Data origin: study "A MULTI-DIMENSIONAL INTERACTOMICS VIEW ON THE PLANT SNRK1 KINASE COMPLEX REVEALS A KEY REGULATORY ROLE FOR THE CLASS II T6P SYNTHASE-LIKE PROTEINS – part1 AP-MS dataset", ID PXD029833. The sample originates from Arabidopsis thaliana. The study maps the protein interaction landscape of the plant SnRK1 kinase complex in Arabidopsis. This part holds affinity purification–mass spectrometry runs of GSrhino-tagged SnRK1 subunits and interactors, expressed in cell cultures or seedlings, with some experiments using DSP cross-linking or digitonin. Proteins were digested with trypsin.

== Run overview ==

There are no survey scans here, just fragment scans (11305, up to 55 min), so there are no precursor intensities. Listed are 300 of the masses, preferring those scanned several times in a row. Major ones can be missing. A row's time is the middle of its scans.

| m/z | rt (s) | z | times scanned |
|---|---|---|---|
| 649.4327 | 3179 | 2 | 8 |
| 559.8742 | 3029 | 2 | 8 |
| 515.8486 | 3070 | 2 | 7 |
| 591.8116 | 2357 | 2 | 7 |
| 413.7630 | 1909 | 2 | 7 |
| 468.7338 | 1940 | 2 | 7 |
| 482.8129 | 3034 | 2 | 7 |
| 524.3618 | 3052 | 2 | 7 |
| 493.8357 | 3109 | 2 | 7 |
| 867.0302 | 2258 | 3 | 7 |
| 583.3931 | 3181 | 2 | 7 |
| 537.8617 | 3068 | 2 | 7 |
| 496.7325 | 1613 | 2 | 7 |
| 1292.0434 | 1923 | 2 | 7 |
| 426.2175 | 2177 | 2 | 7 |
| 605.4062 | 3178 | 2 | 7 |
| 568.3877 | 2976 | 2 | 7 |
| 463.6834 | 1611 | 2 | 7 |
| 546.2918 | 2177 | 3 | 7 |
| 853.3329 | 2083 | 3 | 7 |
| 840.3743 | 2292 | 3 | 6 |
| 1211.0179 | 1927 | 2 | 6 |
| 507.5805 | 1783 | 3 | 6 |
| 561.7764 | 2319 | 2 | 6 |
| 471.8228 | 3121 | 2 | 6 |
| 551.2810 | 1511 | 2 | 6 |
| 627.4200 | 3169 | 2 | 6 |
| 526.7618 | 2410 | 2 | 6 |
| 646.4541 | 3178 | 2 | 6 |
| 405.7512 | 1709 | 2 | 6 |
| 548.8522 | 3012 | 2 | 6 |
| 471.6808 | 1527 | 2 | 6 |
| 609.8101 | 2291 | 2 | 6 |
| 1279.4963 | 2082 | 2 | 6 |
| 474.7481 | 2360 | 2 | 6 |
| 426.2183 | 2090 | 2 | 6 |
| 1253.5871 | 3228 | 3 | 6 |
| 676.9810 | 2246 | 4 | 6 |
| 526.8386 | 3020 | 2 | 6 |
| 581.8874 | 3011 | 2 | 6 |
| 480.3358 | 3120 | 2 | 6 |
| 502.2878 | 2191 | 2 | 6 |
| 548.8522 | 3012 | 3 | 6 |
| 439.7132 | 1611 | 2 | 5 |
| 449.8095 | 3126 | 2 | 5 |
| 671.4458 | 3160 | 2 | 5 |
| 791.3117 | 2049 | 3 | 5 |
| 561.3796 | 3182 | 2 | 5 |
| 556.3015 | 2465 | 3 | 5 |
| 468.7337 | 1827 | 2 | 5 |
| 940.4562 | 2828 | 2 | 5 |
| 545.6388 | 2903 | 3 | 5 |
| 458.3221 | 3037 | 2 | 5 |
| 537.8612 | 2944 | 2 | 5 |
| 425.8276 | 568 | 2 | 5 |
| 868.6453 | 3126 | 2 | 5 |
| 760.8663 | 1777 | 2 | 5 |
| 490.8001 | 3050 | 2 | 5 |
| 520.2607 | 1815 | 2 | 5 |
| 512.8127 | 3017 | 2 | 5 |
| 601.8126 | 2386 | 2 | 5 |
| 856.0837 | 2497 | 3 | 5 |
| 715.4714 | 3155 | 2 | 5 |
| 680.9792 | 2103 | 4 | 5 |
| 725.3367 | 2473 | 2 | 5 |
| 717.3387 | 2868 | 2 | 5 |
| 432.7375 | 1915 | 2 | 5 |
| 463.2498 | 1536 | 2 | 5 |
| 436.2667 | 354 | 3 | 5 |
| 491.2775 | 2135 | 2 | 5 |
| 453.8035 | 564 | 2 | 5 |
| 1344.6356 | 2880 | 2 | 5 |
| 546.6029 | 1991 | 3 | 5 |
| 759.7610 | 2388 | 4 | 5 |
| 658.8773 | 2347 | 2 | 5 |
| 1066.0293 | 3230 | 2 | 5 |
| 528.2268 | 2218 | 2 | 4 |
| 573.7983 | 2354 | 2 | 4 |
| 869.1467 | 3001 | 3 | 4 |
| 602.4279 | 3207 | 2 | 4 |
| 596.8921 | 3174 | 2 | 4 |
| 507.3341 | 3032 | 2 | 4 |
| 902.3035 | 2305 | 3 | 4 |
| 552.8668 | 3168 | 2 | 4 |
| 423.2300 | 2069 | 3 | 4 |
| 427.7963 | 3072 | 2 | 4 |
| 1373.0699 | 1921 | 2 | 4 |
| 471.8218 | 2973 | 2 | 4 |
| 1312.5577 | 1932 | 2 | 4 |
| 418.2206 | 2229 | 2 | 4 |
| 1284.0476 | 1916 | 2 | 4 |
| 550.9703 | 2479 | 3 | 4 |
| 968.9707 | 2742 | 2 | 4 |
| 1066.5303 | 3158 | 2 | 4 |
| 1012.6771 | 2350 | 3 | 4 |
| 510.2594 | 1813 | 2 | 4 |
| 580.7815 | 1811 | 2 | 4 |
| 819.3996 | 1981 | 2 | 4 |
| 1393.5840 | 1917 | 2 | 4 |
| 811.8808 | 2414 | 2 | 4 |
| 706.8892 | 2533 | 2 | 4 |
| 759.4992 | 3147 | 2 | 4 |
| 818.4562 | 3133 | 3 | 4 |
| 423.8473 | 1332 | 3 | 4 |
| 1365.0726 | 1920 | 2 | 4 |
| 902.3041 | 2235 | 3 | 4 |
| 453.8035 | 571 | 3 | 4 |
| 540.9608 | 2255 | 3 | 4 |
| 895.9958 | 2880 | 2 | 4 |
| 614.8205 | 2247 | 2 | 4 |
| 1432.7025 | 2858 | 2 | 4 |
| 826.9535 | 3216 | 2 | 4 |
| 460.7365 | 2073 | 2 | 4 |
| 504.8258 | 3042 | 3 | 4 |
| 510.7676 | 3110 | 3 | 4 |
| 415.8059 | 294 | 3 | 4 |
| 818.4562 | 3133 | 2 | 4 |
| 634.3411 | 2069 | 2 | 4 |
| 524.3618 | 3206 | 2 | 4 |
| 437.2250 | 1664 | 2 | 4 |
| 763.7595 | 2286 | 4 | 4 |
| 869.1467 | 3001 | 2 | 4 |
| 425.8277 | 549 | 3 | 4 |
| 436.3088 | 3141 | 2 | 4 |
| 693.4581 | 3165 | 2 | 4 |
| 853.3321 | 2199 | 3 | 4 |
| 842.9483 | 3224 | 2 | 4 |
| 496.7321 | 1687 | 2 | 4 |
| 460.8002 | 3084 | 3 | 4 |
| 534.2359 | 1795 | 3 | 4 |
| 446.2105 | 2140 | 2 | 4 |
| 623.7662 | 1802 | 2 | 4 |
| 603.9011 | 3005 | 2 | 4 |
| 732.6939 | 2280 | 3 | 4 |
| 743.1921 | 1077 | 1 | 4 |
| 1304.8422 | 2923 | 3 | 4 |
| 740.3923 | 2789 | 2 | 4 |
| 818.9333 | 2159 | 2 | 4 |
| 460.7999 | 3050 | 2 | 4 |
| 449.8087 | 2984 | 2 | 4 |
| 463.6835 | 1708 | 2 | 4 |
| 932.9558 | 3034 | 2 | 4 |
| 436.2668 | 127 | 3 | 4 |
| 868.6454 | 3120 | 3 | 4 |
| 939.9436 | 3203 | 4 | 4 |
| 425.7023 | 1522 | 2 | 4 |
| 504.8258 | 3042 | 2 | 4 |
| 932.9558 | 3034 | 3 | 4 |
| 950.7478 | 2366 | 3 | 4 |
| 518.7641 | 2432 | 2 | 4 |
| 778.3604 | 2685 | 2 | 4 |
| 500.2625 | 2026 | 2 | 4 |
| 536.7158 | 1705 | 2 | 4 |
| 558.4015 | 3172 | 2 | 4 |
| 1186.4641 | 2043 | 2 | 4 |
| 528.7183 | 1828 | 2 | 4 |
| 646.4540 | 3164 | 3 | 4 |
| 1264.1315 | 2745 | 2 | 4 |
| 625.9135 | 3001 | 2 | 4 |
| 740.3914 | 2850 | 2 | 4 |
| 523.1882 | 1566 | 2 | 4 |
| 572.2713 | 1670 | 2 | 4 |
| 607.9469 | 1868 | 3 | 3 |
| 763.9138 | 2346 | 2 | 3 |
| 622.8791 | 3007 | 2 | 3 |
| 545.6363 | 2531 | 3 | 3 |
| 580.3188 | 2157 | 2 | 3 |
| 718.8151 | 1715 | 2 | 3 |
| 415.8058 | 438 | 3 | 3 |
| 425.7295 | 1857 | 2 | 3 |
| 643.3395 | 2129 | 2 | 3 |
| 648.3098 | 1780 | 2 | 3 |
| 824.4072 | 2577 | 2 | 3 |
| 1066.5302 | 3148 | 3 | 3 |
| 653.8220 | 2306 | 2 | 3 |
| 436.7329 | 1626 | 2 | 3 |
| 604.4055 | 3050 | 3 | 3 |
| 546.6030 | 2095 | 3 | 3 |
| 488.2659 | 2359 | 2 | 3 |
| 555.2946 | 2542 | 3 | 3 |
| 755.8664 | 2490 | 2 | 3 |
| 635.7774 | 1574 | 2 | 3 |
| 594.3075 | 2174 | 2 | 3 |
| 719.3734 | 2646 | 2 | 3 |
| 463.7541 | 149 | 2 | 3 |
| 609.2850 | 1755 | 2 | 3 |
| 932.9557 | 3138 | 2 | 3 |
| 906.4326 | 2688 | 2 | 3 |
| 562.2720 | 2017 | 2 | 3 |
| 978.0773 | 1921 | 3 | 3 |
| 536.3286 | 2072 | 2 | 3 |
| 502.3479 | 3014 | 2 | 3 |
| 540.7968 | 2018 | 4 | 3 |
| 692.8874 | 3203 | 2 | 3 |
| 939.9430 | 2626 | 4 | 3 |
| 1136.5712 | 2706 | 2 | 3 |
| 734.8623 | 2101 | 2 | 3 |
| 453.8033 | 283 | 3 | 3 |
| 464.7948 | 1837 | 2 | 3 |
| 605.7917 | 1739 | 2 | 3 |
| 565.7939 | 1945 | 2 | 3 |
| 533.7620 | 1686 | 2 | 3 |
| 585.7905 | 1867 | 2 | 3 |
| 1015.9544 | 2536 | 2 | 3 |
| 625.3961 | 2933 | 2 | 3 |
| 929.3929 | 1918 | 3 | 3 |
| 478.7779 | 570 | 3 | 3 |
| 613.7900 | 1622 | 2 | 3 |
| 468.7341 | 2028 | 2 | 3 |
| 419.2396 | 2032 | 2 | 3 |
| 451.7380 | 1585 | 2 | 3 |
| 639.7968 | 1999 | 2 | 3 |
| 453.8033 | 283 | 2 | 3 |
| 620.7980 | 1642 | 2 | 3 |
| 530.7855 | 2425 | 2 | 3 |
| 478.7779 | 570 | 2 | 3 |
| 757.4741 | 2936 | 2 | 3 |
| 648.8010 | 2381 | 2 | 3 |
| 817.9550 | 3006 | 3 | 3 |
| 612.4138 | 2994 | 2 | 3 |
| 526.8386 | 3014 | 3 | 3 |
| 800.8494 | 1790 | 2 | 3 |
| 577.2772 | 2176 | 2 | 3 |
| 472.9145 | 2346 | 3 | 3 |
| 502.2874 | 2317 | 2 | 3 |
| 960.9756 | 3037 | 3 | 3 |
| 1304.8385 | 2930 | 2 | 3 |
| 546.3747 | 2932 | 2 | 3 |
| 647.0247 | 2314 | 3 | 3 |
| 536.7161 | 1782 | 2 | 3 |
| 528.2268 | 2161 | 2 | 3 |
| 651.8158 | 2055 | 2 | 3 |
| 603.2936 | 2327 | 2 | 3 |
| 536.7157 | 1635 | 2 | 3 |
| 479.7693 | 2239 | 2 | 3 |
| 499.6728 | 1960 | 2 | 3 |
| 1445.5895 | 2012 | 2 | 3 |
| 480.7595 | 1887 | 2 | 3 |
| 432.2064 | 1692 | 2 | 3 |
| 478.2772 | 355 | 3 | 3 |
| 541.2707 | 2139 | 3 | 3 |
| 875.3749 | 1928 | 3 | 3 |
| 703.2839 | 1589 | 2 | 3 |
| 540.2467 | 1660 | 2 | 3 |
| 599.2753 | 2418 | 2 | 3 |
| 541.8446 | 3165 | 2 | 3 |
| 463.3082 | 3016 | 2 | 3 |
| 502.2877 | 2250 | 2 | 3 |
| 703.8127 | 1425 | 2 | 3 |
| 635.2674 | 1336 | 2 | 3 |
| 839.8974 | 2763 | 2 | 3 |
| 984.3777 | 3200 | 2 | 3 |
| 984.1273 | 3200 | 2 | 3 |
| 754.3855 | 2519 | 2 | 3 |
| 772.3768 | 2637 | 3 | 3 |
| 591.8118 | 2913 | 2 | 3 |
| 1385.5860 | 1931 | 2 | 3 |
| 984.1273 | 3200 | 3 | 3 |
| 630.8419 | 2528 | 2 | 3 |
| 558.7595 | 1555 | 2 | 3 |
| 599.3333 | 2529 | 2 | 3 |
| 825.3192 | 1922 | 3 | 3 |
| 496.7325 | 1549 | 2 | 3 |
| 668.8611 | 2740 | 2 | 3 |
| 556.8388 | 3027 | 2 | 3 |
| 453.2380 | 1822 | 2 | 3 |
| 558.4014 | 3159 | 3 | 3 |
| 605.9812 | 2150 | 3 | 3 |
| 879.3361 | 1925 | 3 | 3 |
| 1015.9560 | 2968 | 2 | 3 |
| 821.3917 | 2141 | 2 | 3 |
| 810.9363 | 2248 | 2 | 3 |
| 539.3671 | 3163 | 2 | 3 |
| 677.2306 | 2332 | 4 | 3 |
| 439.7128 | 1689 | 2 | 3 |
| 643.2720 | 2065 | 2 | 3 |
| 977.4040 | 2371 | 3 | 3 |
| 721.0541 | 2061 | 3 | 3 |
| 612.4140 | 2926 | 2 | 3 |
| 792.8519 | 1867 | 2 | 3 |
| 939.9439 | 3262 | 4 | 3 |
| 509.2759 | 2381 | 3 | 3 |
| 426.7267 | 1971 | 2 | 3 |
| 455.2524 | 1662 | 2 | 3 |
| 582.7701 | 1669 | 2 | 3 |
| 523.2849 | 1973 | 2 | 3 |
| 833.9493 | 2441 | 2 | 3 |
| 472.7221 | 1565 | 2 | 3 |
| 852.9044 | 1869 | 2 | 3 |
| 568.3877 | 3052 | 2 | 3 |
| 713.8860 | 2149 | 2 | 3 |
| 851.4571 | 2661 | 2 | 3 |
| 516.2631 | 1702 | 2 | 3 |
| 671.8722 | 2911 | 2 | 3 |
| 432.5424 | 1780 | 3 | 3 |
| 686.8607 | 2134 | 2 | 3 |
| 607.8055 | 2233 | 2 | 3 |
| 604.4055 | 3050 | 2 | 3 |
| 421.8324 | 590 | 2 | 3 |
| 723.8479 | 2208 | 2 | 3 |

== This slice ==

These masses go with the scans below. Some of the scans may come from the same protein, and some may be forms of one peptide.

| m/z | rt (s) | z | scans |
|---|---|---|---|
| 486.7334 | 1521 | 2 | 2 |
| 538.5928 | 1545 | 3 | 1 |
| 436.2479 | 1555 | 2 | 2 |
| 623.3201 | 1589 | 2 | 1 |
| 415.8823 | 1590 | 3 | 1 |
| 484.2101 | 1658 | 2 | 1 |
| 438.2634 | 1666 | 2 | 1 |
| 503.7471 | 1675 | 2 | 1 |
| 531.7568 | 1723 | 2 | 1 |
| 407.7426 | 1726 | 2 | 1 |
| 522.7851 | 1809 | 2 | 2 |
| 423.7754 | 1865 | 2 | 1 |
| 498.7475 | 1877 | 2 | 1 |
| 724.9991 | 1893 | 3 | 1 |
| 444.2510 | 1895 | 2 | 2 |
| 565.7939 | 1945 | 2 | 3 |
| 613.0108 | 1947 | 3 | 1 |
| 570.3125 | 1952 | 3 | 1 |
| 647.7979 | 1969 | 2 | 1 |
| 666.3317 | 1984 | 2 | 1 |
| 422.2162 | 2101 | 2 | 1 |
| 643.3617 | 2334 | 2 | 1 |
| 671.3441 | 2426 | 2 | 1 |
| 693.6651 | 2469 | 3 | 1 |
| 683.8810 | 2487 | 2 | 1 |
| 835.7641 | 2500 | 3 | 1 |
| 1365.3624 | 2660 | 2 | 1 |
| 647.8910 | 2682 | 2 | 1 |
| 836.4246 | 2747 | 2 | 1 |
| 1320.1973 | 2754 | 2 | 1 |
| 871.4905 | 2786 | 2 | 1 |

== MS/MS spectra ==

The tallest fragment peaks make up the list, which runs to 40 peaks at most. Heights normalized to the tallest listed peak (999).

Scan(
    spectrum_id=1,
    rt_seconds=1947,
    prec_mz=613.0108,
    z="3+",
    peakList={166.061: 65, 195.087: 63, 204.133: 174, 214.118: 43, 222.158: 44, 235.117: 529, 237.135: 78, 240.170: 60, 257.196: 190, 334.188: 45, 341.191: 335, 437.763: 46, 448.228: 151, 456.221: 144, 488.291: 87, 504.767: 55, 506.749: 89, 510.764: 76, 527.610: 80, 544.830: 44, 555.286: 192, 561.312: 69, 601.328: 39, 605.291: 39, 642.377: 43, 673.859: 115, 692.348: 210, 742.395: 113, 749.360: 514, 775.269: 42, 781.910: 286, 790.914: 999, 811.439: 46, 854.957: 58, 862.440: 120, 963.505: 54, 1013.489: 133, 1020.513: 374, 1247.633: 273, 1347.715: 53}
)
Call: KKPHVNIGTIGHVDHGK
Confidence in the match: 99%
Marked peaks: 195.087 = int. GH, 204.133 = y2, 214.118 = int. VN, 235.117 = int. PH, 237.135 = int. HV, 240.170 = b2-NH3, 257.196 = b2, 334.188 = int. PHV, 341.191 = y3, 437.763 = b8++, 448.228 = int. PHVN, 456.221 = y4, 488.291 = b9++, 510.764 = y10++, 527.610 = y15+++, 544.830 = b10++, 555.286 = y5, 561.312 = int. PHVNI, 673.859 = y13++, 692.348 = y6, 742.395 = y14++, 749.360 = y7, 781.910 = y15-H2O++, 790.914 = y15++, 854.957 = y16++, 862.440 = y8, 963.505 = y9, 1020.513 = y10, 1247.633 = y12

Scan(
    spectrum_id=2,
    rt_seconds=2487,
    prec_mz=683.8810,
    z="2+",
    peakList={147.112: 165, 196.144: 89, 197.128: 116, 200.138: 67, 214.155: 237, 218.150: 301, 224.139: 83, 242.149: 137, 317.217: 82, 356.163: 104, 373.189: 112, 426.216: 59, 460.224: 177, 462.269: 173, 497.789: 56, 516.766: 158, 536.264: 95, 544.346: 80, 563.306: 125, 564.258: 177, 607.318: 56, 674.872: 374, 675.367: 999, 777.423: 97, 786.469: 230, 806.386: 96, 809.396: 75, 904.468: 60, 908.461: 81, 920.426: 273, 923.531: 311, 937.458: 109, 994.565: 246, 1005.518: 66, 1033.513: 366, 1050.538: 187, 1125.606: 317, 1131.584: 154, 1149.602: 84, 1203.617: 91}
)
Call: QLMAHLENLVAK
Confidence in the match: 99%
Marked peaks: 147.112 = y1, 200.138 = y2-H2O, 214.155 = a2, 218.150 = y2, 224.139 = b2-H2O, 242.149 = b2, 317.217 = y3, 356.163 = b3-NH3, 373.189 = b3, 426.216 = b4-H2O, 460.224 = b8-H2O++, 462.269 = y8++, 497.789 = y9++, 516.766 = b9-H2O++, 544.346 = y5, 563.306 = y10++, 564.258 = b5-NH3, 674.872 = precursor-H2O++, 675.367 = precursor-NH3++, 786.469 = y7, 806.386 = b7-NH3, 920.426 = b8-NH3, 923.531 = y8, 937.458 = b8, 994.565 = y9, 1033.513 = b9-NH3, 1050.538 = b9, 1125.606 = y10, 1131.584 = b10-H2O, 1149.602 = b10, 1203.617 = b11-NH3

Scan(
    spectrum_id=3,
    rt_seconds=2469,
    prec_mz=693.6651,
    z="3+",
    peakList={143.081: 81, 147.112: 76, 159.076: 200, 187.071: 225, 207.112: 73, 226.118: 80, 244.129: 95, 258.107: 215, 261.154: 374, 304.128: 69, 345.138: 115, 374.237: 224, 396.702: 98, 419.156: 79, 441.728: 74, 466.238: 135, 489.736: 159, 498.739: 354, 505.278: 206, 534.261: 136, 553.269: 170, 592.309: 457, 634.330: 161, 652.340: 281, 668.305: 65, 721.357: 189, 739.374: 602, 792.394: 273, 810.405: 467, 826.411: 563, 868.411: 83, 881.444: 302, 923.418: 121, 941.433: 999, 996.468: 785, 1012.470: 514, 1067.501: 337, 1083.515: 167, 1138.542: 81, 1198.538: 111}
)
Call: GASLHSVSAADAADSFSMLNK
Confidence in the match: 99%
Marked peaks: 143.081 = int. AA, 147.112 = y1, 159.076 = int. AS, 187.071 = int. AD, 244.129 = y2-NH3, 258.107 = int. AAD, 261.154 = y2, 345.138 = int. SAAD, 374.237 = y3, 396.702 = b9-H2O++, 466.238 = b5, 489.736 = b11-H2O++, 498.739 = b11++, 505.278 = y4, 534.261 = b12++, 553.269 = b6, 592.309 = y5, 634.330 = b7-H2O, 652.340 = b7, 721.357 = b8-H2O, 739.374 = b8, 792.394 = b9-H2O, 810.405 = b9, 826.411 = y7, 881.444 = b10, 923.418 = y8-H2O, 941.433 = y8, 996.468 = b11, 1012.470 = y9, 1067.501 = b12, 1083.515 = y10, 1138.542 = b13, 1198.538 = y11

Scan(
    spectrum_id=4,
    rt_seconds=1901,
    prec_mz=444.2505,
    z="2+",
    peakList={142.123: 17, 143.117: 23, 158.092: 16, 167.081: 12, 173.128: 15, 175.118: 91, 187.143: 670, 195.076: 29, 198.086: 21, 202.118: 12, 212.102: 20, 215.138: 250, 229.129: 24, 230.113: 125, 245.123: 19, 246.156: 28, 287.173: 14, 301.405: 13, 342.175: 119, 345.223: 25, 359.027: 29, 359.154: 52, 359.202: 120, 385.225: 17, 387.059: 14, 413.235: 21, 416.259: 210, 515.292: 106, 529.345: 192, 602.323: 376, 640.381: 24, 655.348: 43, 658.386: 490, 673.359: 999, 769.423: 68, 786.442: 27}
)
Call: TQEIAVAR
Confidence in the match: 99%
Marked peaks: 158.092 = y1-NH3, 175.118 = y1, 202.118 = a2, 212.102 = b2-H2O, 229.129 = y2-NH3, 230.113 = b2, 246.156 = y2, 345.223 = y3, 359.154 = b3, 413.235 = int. EIAV, 416.259 = y4, 529.345 = y5, 640.381 = y6-H2O, 658.386 = y6, 769.423 = y7-NH3, 786.442 = y7

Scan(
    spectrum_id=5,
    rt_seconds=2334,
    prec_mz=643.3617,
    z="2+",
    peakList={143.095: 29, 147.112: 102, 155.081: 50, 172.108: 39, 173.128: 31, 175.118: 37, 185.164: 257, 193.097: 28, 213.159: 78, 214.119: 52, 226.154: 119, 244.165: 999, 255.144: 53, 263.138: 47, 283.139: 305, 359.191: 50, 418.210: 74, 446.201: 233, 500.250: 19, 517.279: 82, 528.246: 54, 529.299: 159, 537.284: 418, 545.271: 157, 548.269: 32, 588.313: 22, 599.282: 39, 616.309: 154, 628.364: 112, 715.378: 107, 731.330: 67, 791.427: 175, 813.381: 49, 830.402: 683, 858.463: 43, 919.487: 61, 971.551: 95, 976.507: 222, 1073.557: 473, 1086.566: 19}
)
Call: IVPGQYVAVDPK
Confidence in the match: 99%
Marked peaks: 147.112 = y1, 155.081 = int. PG, 185.164 = a2, 213.159 = b2, 226.154 = y2-H2O, 244.165 = y2, 263.138 = int. YV, 283.139 = int. PGQ, 359.191 = y3, 446.201 = int. PGQY, 529.299 = y5, 537.284 = y10++, 545.271 = int. PGQYV, 616.309 = int. PGQYVA, 628.364 = y6, 791.427 = y7, 919.487 = y8, 976.507 = y9, 1073.557 = y10

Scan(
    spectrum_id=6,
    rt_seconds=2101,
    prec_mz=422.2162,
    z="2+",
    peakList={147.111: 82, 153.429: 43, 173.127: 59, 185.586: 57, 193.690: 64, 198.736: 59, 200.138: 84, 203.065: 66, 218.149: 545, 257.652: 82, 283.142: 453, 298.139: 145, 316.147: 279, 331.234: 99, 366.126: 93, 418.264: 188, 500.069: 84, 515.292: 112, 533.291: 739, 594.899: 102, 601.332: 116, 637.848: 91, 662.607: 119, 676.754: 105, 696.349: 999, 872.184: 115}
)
Call: FYDSIAK
Confidence in the match: 99%
Marked peaks: 147.111 = y1, 200.138 = y2-H2O, 203.065 = int. DS, 218.149 = y2, 283.142 = a2, 298.139 = int. DSI-H2O, 316.147 = int. DSI, 331.234 = y3, 366.126 = int. YDS, 418.264 = y4, 533.291 = y5, 696.349 = y6

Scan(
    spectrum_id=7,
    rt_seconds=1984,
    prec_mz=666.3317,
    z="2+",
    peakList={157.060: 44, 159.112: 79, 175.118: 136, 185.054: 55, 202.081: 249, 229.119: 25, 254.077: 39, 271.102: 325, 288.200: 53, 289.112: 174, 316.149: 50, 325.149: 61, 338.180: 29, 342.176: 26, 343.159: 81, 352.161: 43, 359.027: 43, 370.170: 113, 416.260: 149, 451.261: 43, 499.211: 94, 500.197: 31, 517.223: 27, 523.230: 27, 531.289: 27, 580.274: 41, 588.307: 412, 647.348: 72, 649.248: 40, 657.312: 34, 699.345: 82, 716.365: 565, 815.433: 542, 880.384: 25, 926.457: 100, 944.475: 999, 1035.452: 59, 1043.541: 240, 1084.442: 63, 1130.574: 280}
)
Call: SNSVEVQGDQIR
Confidence in the match: 99%
Marked peaks: 175.118 = y1, 185.054 = b2-NH3, 202.081 = b2, 229.119 = int. VE, 271.102 = b3-H2O, 288.200 = y2, 289.112 = b3, 316.149 = int. SVE, 370.170 = b4-H2O, 416.260 = y3, 499.211 = b5-H2O, 500.197 = b5-NH3, 517.223 = b5, 531.289 = y4, 588.307 = y5, 699.345 = y6-NH3, 716.365 = y6, 815.433 = y7, 926.457 = y8-H2O, 944.475 = y8, 1043.541 = y9, 1130.574 = y10

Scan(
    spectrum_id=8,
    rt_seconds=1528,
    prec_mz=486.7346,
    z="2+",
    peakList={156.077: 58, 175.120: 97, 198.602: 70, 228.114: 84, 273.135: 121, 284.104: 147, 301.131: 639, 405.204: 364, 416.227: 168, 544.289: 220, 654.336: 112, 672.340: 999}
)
Call: YHQQGPSR
Confidence in the match: 99%
Marked peaks: 175.120 = y1, 273.135 = a2, 301.131 = b2, 405.204 = y7++, 416.227 = y4, 544.289 = y5, 654.336 = y6-H2O, 672.340 = y6

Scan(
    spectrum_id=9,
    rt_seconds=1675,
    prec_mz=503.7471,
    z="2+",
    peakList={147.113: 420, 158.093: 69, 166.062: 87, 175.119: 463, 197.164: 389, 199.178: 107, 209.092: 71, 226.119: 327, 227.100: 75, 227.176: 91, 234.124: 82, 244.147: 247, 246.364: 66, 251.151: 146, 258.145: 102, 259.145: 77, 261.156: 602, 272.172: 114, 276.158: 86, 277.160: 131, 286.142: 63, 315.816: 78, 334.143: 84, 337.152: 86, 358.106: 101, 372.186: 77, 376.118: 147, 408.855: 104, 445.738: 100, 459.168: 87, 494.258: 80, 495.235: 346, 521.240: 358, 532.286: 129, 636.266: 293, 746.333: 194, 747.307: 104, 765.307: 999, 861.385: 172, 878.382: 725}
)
Call: KIEDMENK
Confidence in the match: 99%
Marked peaks: 147.113 = y1, 261.156 = y2, 358.106 = int. EDM-H2O, 372.186 = y3-H2O, 376.118 = int. EDM, 495.235 = precursor-NH3++, 521.240 = y4, 636.266 = y5, 746.333 = b6, 747.307 = y6-H2O, 765.307 = y6, 878.382 = y7

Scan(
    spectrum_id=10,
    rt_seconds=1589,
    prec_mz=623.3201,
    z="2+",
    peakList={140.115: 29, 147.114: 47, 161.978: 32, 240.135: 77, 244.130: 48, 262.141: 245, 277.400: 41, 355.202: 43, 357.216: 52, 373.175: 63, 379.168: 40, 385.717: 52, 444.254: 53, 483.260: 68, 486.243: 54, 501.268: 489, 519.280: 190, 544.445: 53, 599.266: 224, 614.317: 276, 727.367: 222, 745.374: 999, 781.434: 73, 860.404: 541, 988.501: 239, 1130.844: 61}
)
Call: GSIKDPEKEDK
Confidence in the match: 99%
Marked peaks: 147.114 = y1, 240.135 = b3-H2O, 244.130 = y2-H2O, 262.141 = y2, 355.202 = int. PEK, 357.216 = int. IKD, 373.175 = y3-H2O, 483.260 = b5-H2O, 486.243 = y8-NH3++, 501.268 = b5, 519.280 = y4, 599.266 = int. PEKED, 614.317 = precursor-H2O++, 727.367 = b7, 745.374 = y6, 860.404 = y7, 988.501 = y8

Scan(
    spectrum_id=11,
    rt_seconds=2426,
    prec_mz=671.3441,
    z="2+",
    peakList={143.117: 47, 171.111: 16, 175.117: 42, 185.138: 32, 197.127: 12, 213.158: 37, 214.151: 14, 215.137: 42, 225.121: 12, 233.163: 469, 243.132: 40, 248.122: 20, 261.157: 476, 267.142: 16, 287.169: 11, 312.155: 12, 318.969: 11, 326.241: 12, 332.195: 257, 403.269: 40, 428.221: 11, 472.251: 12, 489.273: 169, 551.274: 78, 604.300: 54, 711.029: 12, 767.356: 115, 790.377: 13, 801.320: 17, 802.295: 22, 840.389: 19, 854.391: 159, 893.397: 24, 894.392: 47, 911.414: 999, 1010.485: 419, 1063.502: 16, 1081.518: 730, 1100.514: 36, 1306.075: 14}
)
Call: FLAVGSYDNTVR
Confidence in the match: 99%
Marked peaks: 143.117 = int. AV-CO, 171.111 = int. AV, 175.117 = y1, 233.163 = a2, 261.157 = b2, 332.195 = b3, 472.251 = y4-NH3, 489.273 = y4, 604.300 = y5, 767.356 = y6, 854.391 = y7, 893.397 = y8-H2O, 894.392 = y8-NH3, 911.414 = y8, 1010.485 = y9, 1063.502 = y10-H2O, 1081.518 = y10

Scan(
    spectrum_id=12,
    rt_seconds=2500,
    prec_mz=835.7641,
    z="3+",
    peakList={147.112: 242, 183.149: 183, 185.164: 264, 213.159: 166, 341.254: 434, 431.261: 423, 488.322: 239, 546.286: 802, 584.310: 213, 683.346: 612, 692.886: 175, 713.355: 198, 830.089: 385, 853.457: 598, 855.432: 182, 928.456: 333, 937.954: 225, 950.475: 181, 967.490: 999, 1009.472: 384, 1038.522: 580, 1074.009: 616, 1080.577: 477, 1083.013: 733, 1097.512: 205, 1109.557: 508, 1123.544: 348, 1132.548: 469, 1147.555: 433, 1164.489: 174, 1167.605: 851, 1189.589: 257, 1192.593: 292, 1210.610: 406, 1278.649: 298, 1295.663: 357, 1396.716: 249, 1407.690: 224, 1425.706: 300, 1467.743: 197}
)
Call: KLVFGSFSGDATQSLNGLHN(+0.98)GNLK
Confidence in the match: 98%
Marked peaks: 147.112 = y1, 185.164 = int. LV-CO, 213.159 = int. LV, 341.254 = b3, 431.261 = y4, 488.322 = b4, 546.286 = y5, 584.310 = y11++, 683.346 = y6, 713.355 = b14++, 830.089 = precursor-NH3+++, 853.457 = y8, 855.432 = b17++, 928.456 = y18-H2O++, 950.475 = y9-NH3, 967.490 = y9, 1009.472 = y20++, 1038.522 = b10, 1074.009 = y21-H2O++, 1080.577 = y10, 1083.013 = y21++, 1109.557 = b11, 1123.544 = b22++, 1132.548 = y22++, 1167.605 = y11, 1192.593 = b12-H2O, 1210.610 = b12, 1278.649 = y12-NH3, 1295.663 = y12, 1396.716 = y13, 1407.690 = b14-H2O, 1425.706 = b14, 1467.743 = y14

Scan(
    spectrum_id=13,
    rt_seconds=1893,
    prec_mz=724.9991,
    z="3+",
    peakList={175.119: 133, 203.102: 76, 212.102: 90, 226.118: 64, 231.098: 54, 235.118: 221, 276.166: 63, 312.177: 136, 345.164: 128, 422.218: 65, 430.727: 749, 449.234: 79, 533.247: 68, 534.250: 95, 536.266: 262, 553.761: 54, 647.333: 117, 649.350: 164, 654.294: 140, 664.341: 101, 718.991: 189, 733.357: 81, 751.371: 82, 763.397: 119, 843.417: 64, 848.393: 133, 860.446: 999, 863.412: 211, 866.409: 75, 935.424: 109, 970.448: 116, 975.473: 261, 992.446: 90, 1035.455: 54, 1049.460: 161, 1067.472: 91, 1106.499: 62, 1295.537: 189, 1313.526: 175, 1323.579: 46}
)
Call: HPQSTLSN(+0.98)SNMDPNLSHHR
Confidence in the match: 95%
Marked peaks: 175.119 = y1, 212.102 = int. PN, 226.118 = int. PQ, 235.118 = b2, 312.177 = y2, 345.164 = b3-H2O, 422.218 = y7-NH3++, 430.727 = y7++, 449.234 = y3, 533.247 = b5-H2O, 536.266 = y4, 553.761 = y9++, 649.350 = y5, 654.294 = y11++, 664.341 = b6, 718.991 = precursor-H2O+++, 733.357 = b7-H2O, 751.371 = b7, 763.397 = y6, 843.417 = y7-NH3, 848.393 = b8-H2O, 860.446 = y7, 935.424 = b9-H2O, 975.473 = y8, 1049.460 = b10-H2O, 1067.472 = b10, 1295.537 = b12-H2O, 1313.526 = b12

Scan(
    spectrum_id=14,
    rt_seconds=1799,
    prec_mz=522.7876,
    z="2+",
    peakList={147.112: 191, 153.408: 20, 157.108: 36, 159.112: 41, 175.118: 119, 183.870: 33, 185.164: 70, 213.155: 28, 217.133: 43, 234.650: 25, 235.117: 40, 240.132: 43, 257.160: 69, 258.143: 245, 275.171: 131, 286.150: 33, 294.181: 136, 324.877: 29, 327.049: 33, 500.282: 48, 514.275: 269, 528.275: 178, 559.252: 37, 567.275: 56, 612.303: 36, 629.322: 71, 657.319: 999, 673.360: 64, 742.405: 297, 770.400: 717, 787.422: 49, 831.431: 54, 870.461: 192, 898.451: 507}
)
Call: REIEELQK
Confidence in the match: 99%
Marked peaks: 147.112 = y1, 257.160 = y2-H2O, 258.143 = y2-NH3, 275.171 = y2, 286.150 = b2, 500.282 = a4, 514.275 = precursor-NH3++, 528.275 = b4, 629.322 = a5, 657.319 = b5, 742.405 = a6, 770.400 = b6, 870.461 = y7-H2O, 898.451 = b7

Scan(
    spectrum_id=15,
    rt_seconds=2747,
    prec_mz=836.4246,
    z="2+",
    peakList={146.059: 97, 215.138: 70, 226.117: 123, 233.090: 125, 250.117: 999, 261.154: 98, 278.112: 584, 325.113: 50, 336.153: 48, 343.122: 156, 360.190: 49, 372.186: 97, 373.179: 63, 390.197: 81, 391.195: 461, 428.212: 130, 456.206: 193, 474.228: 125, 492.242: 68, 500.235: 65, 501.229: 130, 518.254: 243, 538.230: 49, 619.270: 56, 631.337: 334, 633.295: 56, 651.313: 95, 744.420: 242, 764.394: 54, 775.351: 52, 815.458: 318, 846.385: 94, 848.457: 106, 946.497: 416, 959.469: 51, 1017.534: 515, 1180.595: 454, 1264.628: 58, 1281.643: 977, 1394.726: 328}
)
Call: NYITYAMALLQENK
Confidence in the match: 99%
Marked peaks: 215.138 = int. IT, 250.117 = a2, 261.154 = y2, 278.112 = b2, 336.153 = int. TYA, 372.186 = y3-H2O, 390.197 = y3, 391.195 = b3, 474.228 = b4-H2O, 492.242 = b4, 501.229 = y4-NH3, 518.254 = y4, 631.337 = y5, 744.420 = y6, 815.458 = y7, 946.497 = y8, 1017.534 = y9, 1180.595 = y10, 1264.628 = b11-H2O, 1281.643 = y11, 1394.726 = y12

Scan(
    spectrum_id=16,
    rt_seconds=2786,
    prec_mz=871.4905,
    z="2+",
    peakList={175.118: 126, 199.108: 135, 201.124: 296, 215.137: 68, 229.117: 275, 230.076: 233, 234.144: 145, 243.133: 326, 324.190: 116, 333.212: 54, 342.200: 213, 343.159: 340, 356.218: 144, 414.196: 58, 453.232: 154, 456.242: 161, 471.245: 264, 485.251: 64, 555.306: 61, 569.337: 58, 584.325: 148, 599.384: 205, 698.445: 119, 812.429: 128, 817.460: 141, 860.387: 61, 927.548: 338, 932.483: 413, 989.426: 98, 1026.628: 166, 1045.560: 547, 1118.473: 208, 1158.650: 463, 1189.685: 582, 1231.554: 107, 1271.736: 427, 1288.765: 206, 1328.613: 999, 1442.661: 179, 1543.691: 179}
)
Call: EVLELLLDTFHVVSK
Confidence in the match: 99%
Marked peaks: 201.124 = a2, 215.137 = int. LE-CO, 229.117 = b2, 234.144 = y2, 243.133 = int. LE, 324.190 = b3-H2O, 333.212 = y3, 342.200 = b3, 356.218 = int. LEL, 453.232 = b4-H2O, 471.245 = b4, 485.251 = int. TFHV, 569.337 = y5, 584.325 = b5, 817.460 = y7, 932.483 = y8, 1045.560 = y9, 1158.650 = y10, 1271.736 = y11

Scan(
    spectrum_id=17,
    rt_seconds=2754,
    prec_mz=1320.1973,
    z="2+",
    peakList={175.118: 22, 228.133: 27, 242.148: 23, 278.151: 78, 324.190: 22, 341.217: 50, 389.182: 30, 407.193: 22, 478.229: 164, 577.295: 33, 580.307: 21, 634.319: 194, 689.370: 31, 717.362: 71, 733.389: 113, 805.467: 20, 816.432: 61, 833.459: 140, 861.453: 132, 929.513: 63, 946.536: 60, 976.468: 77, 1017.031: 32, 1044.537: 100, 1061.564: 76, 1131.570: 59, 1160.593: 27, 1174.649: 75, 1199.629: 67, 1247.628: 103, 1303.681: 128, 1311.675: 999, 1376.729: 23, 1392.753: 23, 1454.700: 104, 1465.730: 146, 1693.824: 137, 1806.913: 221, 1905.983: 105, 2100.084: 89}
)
Call: QLVAQGHVLDLFASALDQVGVAEMK
Confidence in the match: 99%
Marked peaks: 228.133 = int. QV, 242.148 = b2, 278.151 = y2, 324.190 = b3-NH3, 341.217 = b3, 389.182 = y3-H2O, 407.193 = y3, 478.229 = y4, 577.295 = y5, 580.307 = b6-NH3, 634.319 = y6, 717.362 = b7-NH3, 733.389 = y7, 805.467 = a8, 816.432 = b8-NH3, 833.459 = b8, 861.453 = y8, 929.513 = b9-NH3, 946.536 = b9, 976.468 = y9, 1044.537 = b10-NH3, 1061.564 = b10, 1160.593 = y11, 1174.649 = b11, 1199.629 = y23++, 1247.628 = y12, 1303.681 = b12-H2O, 1311.675 = precursor-NH3++, 1392.753 = b13, 1465.730 = y14, 1693.824 = y16, 1806.913 = y17, 1905.983 = y18, 2100.084 = y20

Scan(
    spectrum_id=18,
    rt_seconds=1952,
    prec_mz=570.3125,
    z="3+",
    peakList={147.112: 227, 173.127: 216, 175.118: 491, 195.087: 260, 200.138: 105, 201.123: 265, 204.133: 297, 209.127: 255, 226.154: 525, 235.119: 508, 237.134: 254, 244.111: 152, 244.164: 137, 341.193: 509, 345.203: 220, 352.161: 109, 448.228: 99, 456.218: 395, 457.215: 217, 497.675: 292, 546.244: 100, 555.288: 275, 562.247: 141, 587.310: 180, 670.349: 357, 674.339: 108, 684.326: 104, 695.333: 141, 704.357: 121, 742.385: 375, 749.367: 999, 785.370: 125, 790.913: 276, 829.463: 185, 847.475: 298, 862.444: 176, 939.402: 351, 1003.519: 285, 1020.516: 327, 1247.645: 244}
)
Relative to scan 1, this peptide measures about 128.09 Da lighter. The peaks in common include that scan's y4, y5, y7, y8, y10, y12, y14++ and y15++.
Call: KPHVNIGTIGHVDHGK
Confidence in the match: 99%
Marked peaks: 147.112 = y1, 195.087 = int. GH, 204.133 = y2, 209.127 = b2-NH3, 226.154 = b2, 235.119 = int. PH, 237.134 = int. HV, 341.193 = y3, 345.203 = b6++, 352.161 = int. HVD, 448.228 = int. PHVN, 456.218 = y4, 555.288 = y5, 674.339 = y6-H2O, 742.385 = y14++, 749.367 = y7, 790.913 = y15++, 829.463 = b8-H2O, 847.475 = b8, 862.444 = y8, 1020.516 = y10, 1247.645 = y12

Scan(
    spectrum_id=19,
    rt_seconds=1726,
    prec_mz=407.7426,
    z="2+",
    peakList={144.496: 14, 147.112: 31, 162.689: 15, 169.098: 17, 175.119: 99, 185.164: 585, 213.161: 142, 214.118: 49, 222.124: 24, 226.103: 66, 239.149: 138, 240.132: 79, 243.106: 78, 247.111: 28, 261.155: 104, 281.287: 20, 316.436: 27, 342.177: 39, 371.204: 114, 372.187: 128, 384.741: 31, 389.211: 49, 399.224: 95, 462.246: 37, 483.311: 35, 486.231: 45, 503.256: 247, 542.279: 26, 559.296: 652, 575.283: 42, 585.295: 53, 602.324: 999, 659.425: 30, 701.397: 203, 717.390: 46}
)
Call: LVVNQNK
Confidence in the match: 99%
Marked peaks: 147.112 = y1, 185.164 = a2, 213.161 = b2, 214.118 = int. VN, 243.106 = int. NQ, 261.155 = y2, 342.177 = int. VNQ, 371.204 = y3-H2O, 372.187 = y3-NH3, 389.211 = y3, 399.224 = precursor-NH3++, 486.231 = y4-NH3, 503.256 = y4, 585.295 = y5-NH3, 602.324 = y5, 701.397 = y6

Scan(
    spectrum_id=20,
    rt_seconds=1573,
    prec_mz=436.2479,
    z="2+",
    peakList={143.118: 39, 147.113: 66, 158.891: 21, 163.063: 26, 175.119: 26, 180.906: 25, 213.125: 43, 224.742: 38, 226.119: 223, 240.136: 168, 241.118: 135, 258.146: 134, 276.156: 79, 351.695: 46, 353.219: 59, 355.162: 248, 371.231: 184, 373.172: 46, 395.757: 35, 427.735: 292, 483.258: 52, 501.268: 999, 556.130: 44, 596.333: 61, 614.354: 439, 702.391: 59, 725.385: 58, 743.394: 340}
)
Call: KEIPQEK
Confidence in the match: 99%
Marked peaks: 147.113 = y1, 226.119 = int. PQ, 240.136 = b2-H2O, 241.118 = b2-NH3, 258.146 = b2, 276.156 = y2, 353.219 = b3-H2O, 355.162 = int. PQE, 371.231 = b3, 427.735 = precursor-NH3++, 483.258 = y4-H2O, 501.268 = y4, 614.354 = y5, 725.385 = b6, 743.394 = y6

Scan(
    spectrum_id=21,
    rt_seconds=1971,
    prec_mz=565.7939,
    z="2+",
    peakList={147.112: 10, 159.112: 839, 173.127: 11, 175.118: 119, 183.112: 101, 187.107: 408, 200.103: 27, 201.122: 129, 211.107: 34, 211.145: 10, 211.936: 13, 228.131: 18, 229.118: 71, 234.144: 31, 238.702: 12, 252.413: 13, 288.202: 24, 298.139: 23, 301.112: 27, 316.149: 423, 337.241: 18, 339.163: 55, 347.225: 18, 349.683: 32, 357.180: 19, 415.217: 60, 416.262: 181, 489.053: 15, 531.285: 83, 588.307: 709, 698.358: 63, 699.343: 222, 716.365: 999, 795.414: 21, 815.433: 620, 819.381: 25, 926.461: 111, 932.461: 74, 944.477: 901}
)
Compared with scan 7, this peptide measures about 201.08 Da lighter. Shared peaks include that scan's y1, y2, y3, y4, y5, y6, y7 and y8. Shifted by that mass: scan 7's b5 to 316.149 (b3 here).
Call: SVEVQGDQIR
Confidence in the match: 99%
Marked peaks: 159.112 = a2, 175.118 = y1, 187.107 = b2, 201.122 = int. VE-CO, 211.107 = int. VE-H2O, 229.118 = int. VE, 288.202 = y2, 298.139 = b3-H2O, 301.112 = int. QGD, 316.149 = b3, 349.683 = y6-H2O++, 415.217 = b4, 416.262 = y3, 531.285 = y4, 588.307 = y5, 698.358 = y6-H2O, 699.343 = y6-NH3, 716.365 = y6, 815.433 = y7, 926.461 = y8-H2O, 944.477 = y8

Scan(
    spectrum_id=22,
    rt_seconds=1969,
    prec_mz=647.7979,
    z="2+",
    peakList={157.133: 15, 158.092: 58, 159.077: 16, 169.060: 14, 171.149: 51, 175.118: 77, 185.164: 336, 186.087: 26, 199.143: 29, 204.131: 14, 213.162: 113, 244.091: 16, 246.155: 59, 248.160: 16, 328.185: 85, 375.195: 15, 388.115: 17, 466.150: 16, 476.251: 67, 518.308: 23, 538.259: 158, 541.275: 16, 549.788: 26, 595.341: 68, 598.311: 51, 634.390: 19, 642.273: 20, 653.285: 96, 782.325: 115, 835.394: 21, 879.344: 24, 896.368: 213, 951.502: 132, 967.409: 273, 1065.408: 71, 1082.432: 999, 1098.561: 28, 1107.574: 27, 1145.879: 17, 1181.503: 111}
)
Call: LVDANEDYEAR
Confidence in the match: 99%
Marked peaks: 158.092 = y1-NH3, 175.118 = y1, 185.164 = a2, 186.087 = int. AN, 213.162 = b2, 244.091 = int. NE, 246.155 = y2, 328.185 = b3, 375.195 = y3, 538.259 = y4, 653.285 = y5, 782.325 = y6, 879.344 = y7-NH3, 896.368 = y7, 967.409 = y8, 1065.408 = y9-NH3, 1082.432 = y9, 1181.503 = y10

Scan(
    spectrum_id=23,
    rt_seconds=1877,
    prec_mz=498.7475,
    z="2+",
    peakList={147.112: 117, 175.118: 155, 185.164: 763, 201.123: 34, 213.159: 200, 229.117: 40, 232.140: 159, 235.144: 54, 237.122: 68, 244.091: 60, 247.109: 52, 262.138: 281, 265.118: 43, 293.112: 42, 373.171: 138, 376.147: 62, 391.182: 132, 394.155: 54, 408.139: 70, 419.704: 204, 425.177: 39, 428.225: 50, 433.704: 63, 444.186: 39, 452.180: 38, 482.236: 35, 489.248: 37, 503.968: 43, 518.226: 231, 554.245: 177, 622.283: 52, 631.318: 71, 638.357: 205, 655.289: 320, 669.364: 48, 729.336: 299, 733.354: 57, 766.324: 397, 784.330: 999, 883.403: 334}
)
Call: LVETYEDK
Confidence in the match: 99%
Marked peaks: 147.112 = y1, 185.164 = a2, 201.123 = int. VE-CO, 213.159 = b2, 229.117 = int. VE, 237.122 = int. TY-CO, 247.109 = int. TY-H2O, 262.138 = y2, 265.118 = int. TY, 293.112 = int. YE, 373.171 = y3-H2O, 391.182 = y3, 408.139 = int. YED, 554.245 = y4, 655.289 = y5, 766.324 = y6-H2O, 784.330 = y6, 883.403 = y7

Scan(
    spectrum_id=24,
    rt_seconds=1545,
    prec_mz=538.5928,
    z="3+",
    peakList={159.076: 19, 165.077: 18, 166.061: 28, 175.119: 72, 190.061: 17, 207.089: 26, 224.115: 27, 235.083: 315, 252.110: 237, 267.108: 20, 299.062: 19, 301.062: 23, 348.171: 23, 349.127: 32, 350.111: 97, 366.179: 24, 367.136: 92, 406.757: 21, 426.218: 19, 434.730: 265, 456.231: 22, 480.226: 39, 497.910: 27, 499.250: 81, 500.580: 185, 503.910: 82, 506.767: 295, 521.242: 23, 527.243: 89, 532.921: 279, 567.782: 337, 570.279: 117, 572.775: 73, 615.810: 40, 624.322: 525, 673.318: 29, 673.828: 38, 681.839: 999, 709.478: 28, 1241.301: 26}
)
Call: NHDLHEQR(+14.02)GGHSGR
Confidence in the match: 85%
Other possibilities: something else (15%)
Marked peaks: 175.119 = y1, 224.115 = a2, 235.083 = b2-NH3, 252.110 = b2, 267.108 = int. HE, 349.127 = b3-H2O, 350.111 = b3-NH3, 366.179 = int. HDL, 367.136 = b3, 426.218 = y8-NH3++, 434.730 = y8++, 456.231 = y4, 480.226 = b4, 499.250 = y9++, 500.580 = y13+++, 532.921 = precursor-NH3+++, 567.782 = y10++, 570.279 = y6, 615.810 = y11-NH3++, 624.322 = y11++, 673.318 = y12-NH3++, 681.839 = y12++

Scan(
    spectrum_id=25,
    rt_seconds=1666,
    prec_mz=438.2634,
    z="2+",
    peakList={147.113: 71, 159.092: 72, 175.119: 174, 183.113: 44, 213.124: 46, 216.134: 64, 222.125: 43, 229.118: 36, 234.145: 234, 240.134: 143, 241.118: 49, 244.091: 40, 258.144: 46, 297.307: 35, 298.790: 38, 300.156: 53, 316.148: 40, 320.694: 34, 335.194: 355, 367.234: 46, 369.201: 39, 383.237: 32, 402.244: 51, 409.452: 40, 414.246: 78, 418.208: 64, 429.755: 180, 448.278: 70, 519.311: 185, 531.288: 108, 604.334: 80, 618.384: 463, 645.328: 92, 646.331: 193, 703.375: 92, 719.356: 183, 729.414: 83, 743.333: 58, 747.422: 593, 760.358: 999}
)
Call: KEVALTSK
Confidence in the match: 99%
Marked peaks: 147.113 = y1, 216.134 = y2-H2O, 229.118 = int. EV, 234.145 = y2, 240.134 = b2-H2O, 241.118 = b2-NH3, 258.144 = b2, 300.156 = int. EVA, 335.194 = y3, 429.755 = precursor-NH3++, 448.278 = y4, 519.311 = y5, 618.384 = y6, 729.414 = b7, 747.422 = y7

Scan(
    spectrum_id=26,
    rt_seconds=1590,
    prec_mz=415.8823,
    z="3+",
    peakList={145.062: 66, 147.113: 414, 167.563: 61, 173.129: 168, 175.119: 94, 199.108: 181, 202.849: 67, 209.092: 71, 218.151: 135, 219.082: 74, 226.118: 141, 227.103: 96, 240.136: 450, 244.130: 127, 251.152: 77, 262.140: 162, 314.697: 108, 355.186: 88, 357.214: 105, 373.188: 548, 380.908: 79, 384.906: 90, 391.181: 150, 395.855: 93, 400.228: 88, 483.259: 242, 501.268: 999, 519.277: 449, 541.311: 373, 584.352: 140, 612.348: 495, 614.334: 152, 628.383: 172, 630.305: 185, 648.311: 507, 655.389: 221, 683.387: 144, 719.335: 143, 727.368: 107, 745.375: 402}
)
The same neutral mass as scan 10, at another charge and at about the same time. The peaks in common include that scan's b5, b7, y1, y2, y4 and y6.
Call: GSIKDPEKEDK
Confidence in the match: 99%
Marked peaks: 145.062 = b2, 147.113 = y1, 199.108 = int. PE-CO, 209.092 = int. PE-H2O, 227.103 = int. PE, 240.136 = b3-H2O, 244.130 = y2-H2O, 262.140 = y2, 355.186 = b7-H2O++, 357.214 = int. IKD, 373.188 = y6++, 391.181 = y3, 483.259 = b5-H2O, 501.268 = b5, 519.277 = y4, 630.305 = y5-H2O, 648.311 = y5, 727.368 = b7, 745.375 = y6

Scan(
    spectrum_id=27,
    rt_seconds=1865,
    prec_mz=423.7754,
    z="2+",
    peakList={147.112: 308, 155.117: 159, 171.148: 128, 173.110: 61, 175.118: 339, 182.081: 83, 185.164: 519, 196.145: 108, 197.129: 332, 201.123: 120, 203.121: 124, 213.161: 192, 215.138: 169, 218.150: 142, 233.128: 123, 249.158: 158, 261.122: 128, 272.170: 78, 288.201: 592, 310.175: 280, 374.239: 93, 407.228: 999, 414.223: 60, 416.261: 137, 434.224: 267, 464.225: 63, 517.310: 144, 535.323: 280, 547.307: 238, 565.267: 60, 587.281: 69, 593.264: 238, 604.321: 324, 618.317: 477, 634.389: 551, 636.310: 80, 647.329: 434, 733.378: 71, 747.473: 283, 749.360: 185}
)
Call: VLVKPYK
Confidence in the match: 99%
Marked peaks: 147.112 = y1, 185.164 = a2, 213.161 = b2, 310.175 = y2, 374.239 = y6++, 407.228 = y3, 517.310 = y4-H2O, 535.323 = y4, 634.389 = y5, 747.473 = y6

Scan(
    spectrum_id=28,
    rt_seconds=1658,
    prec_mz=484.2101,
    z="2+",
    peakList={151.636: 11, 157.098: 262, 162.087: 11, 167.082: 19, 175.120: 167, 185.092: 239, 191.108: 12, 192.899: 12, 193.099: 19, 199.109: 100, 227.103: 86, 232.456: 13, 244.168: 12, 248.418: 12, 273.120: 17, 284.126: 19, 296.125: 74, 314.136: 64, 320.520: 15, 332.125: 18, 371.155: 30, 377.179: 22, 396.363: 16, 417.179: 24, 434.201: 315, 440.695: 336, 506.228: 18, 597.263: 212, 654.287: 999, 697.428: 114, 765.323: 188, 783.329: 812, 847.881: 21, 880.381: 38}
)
Call: SPEGYGSDR
Confidence in the match: 99%
Marked peaks: 157.098 = a2, 167.082 = b2-H2O, 175.120 = y1, 185.092 = b2, 199.109 = int. PE-CO, 227.103 = int. PE, 273.120 = y2-NH3, 284.126 = int. PEG, 296.125 = b3-H2O, 314.136 = b3, 371.155 = b4, 377.179 = y3, 434.201 = y4, 440.695 = y8++, 597.263 = y5, 654.287 = y6, 765.323 = y7-H2O, 783.329 = y7, 880.381 = y8

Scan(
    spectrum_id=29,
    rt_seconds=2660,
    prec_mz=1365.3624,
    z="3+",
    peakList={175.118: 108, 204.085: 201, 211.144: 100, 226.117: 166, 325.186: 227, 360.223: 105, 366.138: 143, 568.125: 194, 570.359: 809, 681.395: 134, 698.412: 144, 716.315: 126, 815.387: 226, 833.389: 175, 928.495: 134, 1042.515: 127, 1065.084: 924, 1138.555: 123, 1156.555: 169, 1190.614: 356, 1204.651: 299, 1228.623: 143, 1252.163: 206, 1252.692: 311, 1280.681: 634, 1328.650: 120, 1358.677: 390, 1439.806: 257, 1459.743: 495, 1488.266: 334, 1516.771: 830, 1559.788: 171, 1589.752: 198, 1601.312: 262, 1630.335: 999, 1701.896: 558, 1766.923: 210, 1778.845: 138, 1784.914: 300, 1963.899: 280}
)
Call: unassigned

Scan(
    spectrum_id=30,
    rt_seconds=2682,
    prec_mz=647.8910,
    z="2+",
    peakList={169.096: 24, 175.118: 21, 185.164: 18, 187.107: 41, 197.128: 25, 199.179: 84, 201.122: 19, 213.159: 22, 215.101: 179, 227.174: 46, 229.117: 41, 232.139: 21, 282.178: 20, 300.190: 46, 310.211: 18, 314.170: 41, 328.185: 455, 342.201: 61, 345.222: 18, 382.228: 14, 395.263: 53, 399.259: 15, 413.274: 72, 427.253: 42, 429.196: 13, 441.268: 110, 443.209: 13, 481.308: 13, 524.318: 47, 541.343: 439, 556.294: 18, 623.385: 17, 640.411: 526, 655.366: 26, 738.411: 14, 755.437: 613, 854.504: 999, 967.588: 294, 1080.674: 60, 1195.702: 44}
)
Call: VDLIVDVPVLGR
Confidence in the match: 99%
Marked peaks: 175.118 = y1, 185.164 = int. IV-CO, 187.107 = a2, 197.128 = int. VP, 199.179 = int. LI-CO, 201.122 = int. DL-CO, 213.159 = int. IV, 215.101 = b2, 227.174 = int. LI, 229.117 = int. DL, 232.139 = y2, 300.190 = a3, 310.211 = int. PVL, 314.170 = int. VDV, 328.185 = b3, 342.201 = int. DLI, 345.222 = y3, 413.274 = a4, 427.253 = int. IVDV, 441.268 = b4, 524.318 = y5-NH3, 541.343 = y5, 623.385 = y6-NH3, 640.411 = y6, 655.366 = b6, 738.411 = y7-NH3, 755.437 = y7, 854.504 = y8, 967.588 = y9, 1080.674 = y10, 1195.702 = y11

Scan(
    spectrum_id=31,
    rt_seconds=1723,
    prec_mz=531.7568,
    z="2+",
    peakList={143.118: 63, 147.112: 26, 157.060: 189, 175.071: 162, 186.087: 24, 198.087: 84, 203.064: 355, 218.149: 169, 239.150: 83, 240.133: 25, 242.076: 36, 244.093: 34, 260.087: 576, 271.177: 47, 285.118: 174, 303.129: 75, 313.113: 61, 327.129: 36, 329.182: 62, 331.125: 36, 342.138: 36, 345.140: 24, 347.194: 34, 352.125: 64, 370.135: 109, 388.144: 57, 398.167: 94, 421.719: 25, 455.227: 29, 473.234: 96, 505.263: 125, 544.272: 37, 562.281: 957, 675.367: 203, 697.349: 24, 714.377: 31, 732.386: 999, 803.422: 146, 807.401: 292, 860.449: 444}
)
Call: SDGAGIGGTEAK
Confidence in the match: 99%
Marked peaks: 147.112 = y1, 175.071 = a2, 186.087 = int. GAG, 203.064 = b2, 218.149 = y2, 242.076 = b3-H2O, 244.093 = int. DGA, 260.087 = b3, 303.129 = a4, 313.113 = b4-H2O, 329.182 = y3-H2O, 331.125 = b4, 345.140 = int. GGTE, 347.194 = y3, 370.135 = b5-H2O, 388.144 = b5, 421.719 = y10-H2O++, 505.263 = y5, 544.272 = y6-H2O, 562.281 = y6, 675.367 = y7, 714.377 = y8-H2O, 732.386 = y8, 803.422 = y9, 860.449 = y10

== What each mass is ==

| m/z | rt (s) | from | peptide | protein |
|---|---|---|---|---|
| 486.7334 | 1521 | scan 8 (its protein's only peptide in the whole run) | YHQQGPSR | APUM5 (rests on one peptide) |
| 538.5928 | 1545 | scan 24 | NHDLHEQR(+14.02)GGHSGR | URT1 |
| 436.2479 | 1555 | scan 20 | KEIPQEK | RPL6A |
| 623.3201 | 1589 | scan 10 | GSIKDPEKEDK | At2g38610 |
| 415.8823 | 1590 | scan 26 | GSIKDPEKEDK | At2g38610 |
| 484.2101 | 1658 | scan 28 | SPEGYGSDR | RH53 |
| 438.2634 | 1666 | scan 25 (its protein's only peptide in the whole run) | KEVALTSK | EMB2001 (rests on one peptide) |
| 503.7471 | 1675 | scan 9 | KIEDMENK | PMD1 |
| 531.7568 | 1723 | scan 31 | SDGAGIGGTEAK | LARP1A |
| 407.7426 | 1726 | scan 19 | LVVNQNK | CHC2 (or a close relative) |
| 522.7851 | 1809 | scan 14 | REIEELQK | PMD1 |
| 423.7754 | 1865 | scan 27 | VLVKPYK | At3g51950 (or a close relative) |
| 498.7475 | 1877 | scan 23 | LVETYEDK | ATO |
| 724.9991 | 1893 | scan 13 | HPQSTLSN(+0.98)SNMDPNLSHHR | URT1 |
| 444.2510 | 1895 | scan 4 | TQEIAVAR | SAP130A |
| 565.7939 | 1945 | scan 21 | SVEVQGDQIR | LARP1A |
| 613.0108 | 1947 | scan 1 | KKPHVNIGTIGHVDHGK | TUFA |
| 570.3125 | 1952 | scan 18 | KPHVNIGTIGHVDHGK | TUFA |
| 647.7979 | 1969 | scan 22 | LVDANEDYEAR | ATO |
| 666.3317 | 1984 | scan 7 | SNSVEVQGDQIR | LARP1A |
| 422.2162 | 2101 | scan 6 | FYDSIAK | SEC23F (or a close relative) |
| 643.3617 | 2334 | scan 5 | IVPGQYVAVDPK | SAP130A |
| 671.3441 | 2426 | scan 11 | FLAVGSYDNTVR | SAP130A |
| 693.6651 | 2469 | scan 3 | GASLHSVSAADAADSFSMLNK | URT1 |
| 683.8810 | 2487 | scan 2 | QLMAHLENLVAK | URT1 |
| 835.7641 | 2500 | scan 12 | KLVFGSFSGDATQSLNGLHN(+0.98)GNLK | URT1 |
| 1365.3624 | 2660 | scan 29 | unassigned | - |
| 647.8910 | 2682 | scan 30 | VDLIVDVPVLGR | Water stress and hypersensitive response domain-containing protein (A0A178VUS5) |
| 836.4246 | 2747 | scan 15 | NYITYAMALLQENK | DNA/RNA-binding protein Alba-like domain-containing protein (A0A654EDD5) |
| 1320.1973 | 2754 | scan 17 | QLVAQGHVLDLFASALDQVGVAEMK | SEC23F |
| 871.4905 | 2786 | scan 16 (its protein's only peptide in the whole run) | EVLELLLDTFHVVSK | Conserved oligomeric Golgi complex subunit 2 (A0A7G2F0N3) (rests on one peptide) |

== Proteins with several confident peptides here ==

- Scans 1 and 18: 2 peptides of Elongation factor Tu, chloroplastic (TUFA, P17745). These scans cover residues 76-92 of its 476 residues.
- Scans 2, 3, 12, 13 and 24: 5 peptides of UTP:RNA uridylyltransferase 1 (URT1, O64642). These scans cover residues 154-177, 189-221, 318-338 and 457-468 of its 764 residues.
- Scans 4, 5 and 11: 3 peptides of Spliceosome-associated protein 130 A (SAP130A, P0DKL4). These scans cover residues 27-34, 114-125 and 601-612 of its 1214 residues.
- Scans 6 and 17: 2 peptides of Protein transport protein SEC23 F (SEC23F, Q8VXX0). These scans cover residues 340-371 of its 772 residues. 1 of the peptides could also come from a close relative.
- Scans 7, 21 and 31: 3 peptides of La-related protein 1A (LARP1A, Q940X9). These scans cover residues 339-350 and 493-504 of its 826 residues.
- Scans 9 and 14: 2 peptides of Peroxisomal and mitochondrial division factor 1 (PMD1, Q9LXR8). These scans cover residues 28-35 and 195-202 of its 318 residues.
- Scans 22 and 23: 2 peptides of Splicing factor SF3a60 homolog (ATO, Q9FG01). These scans cover residues 58-65 and 109-119 of its 504 residues.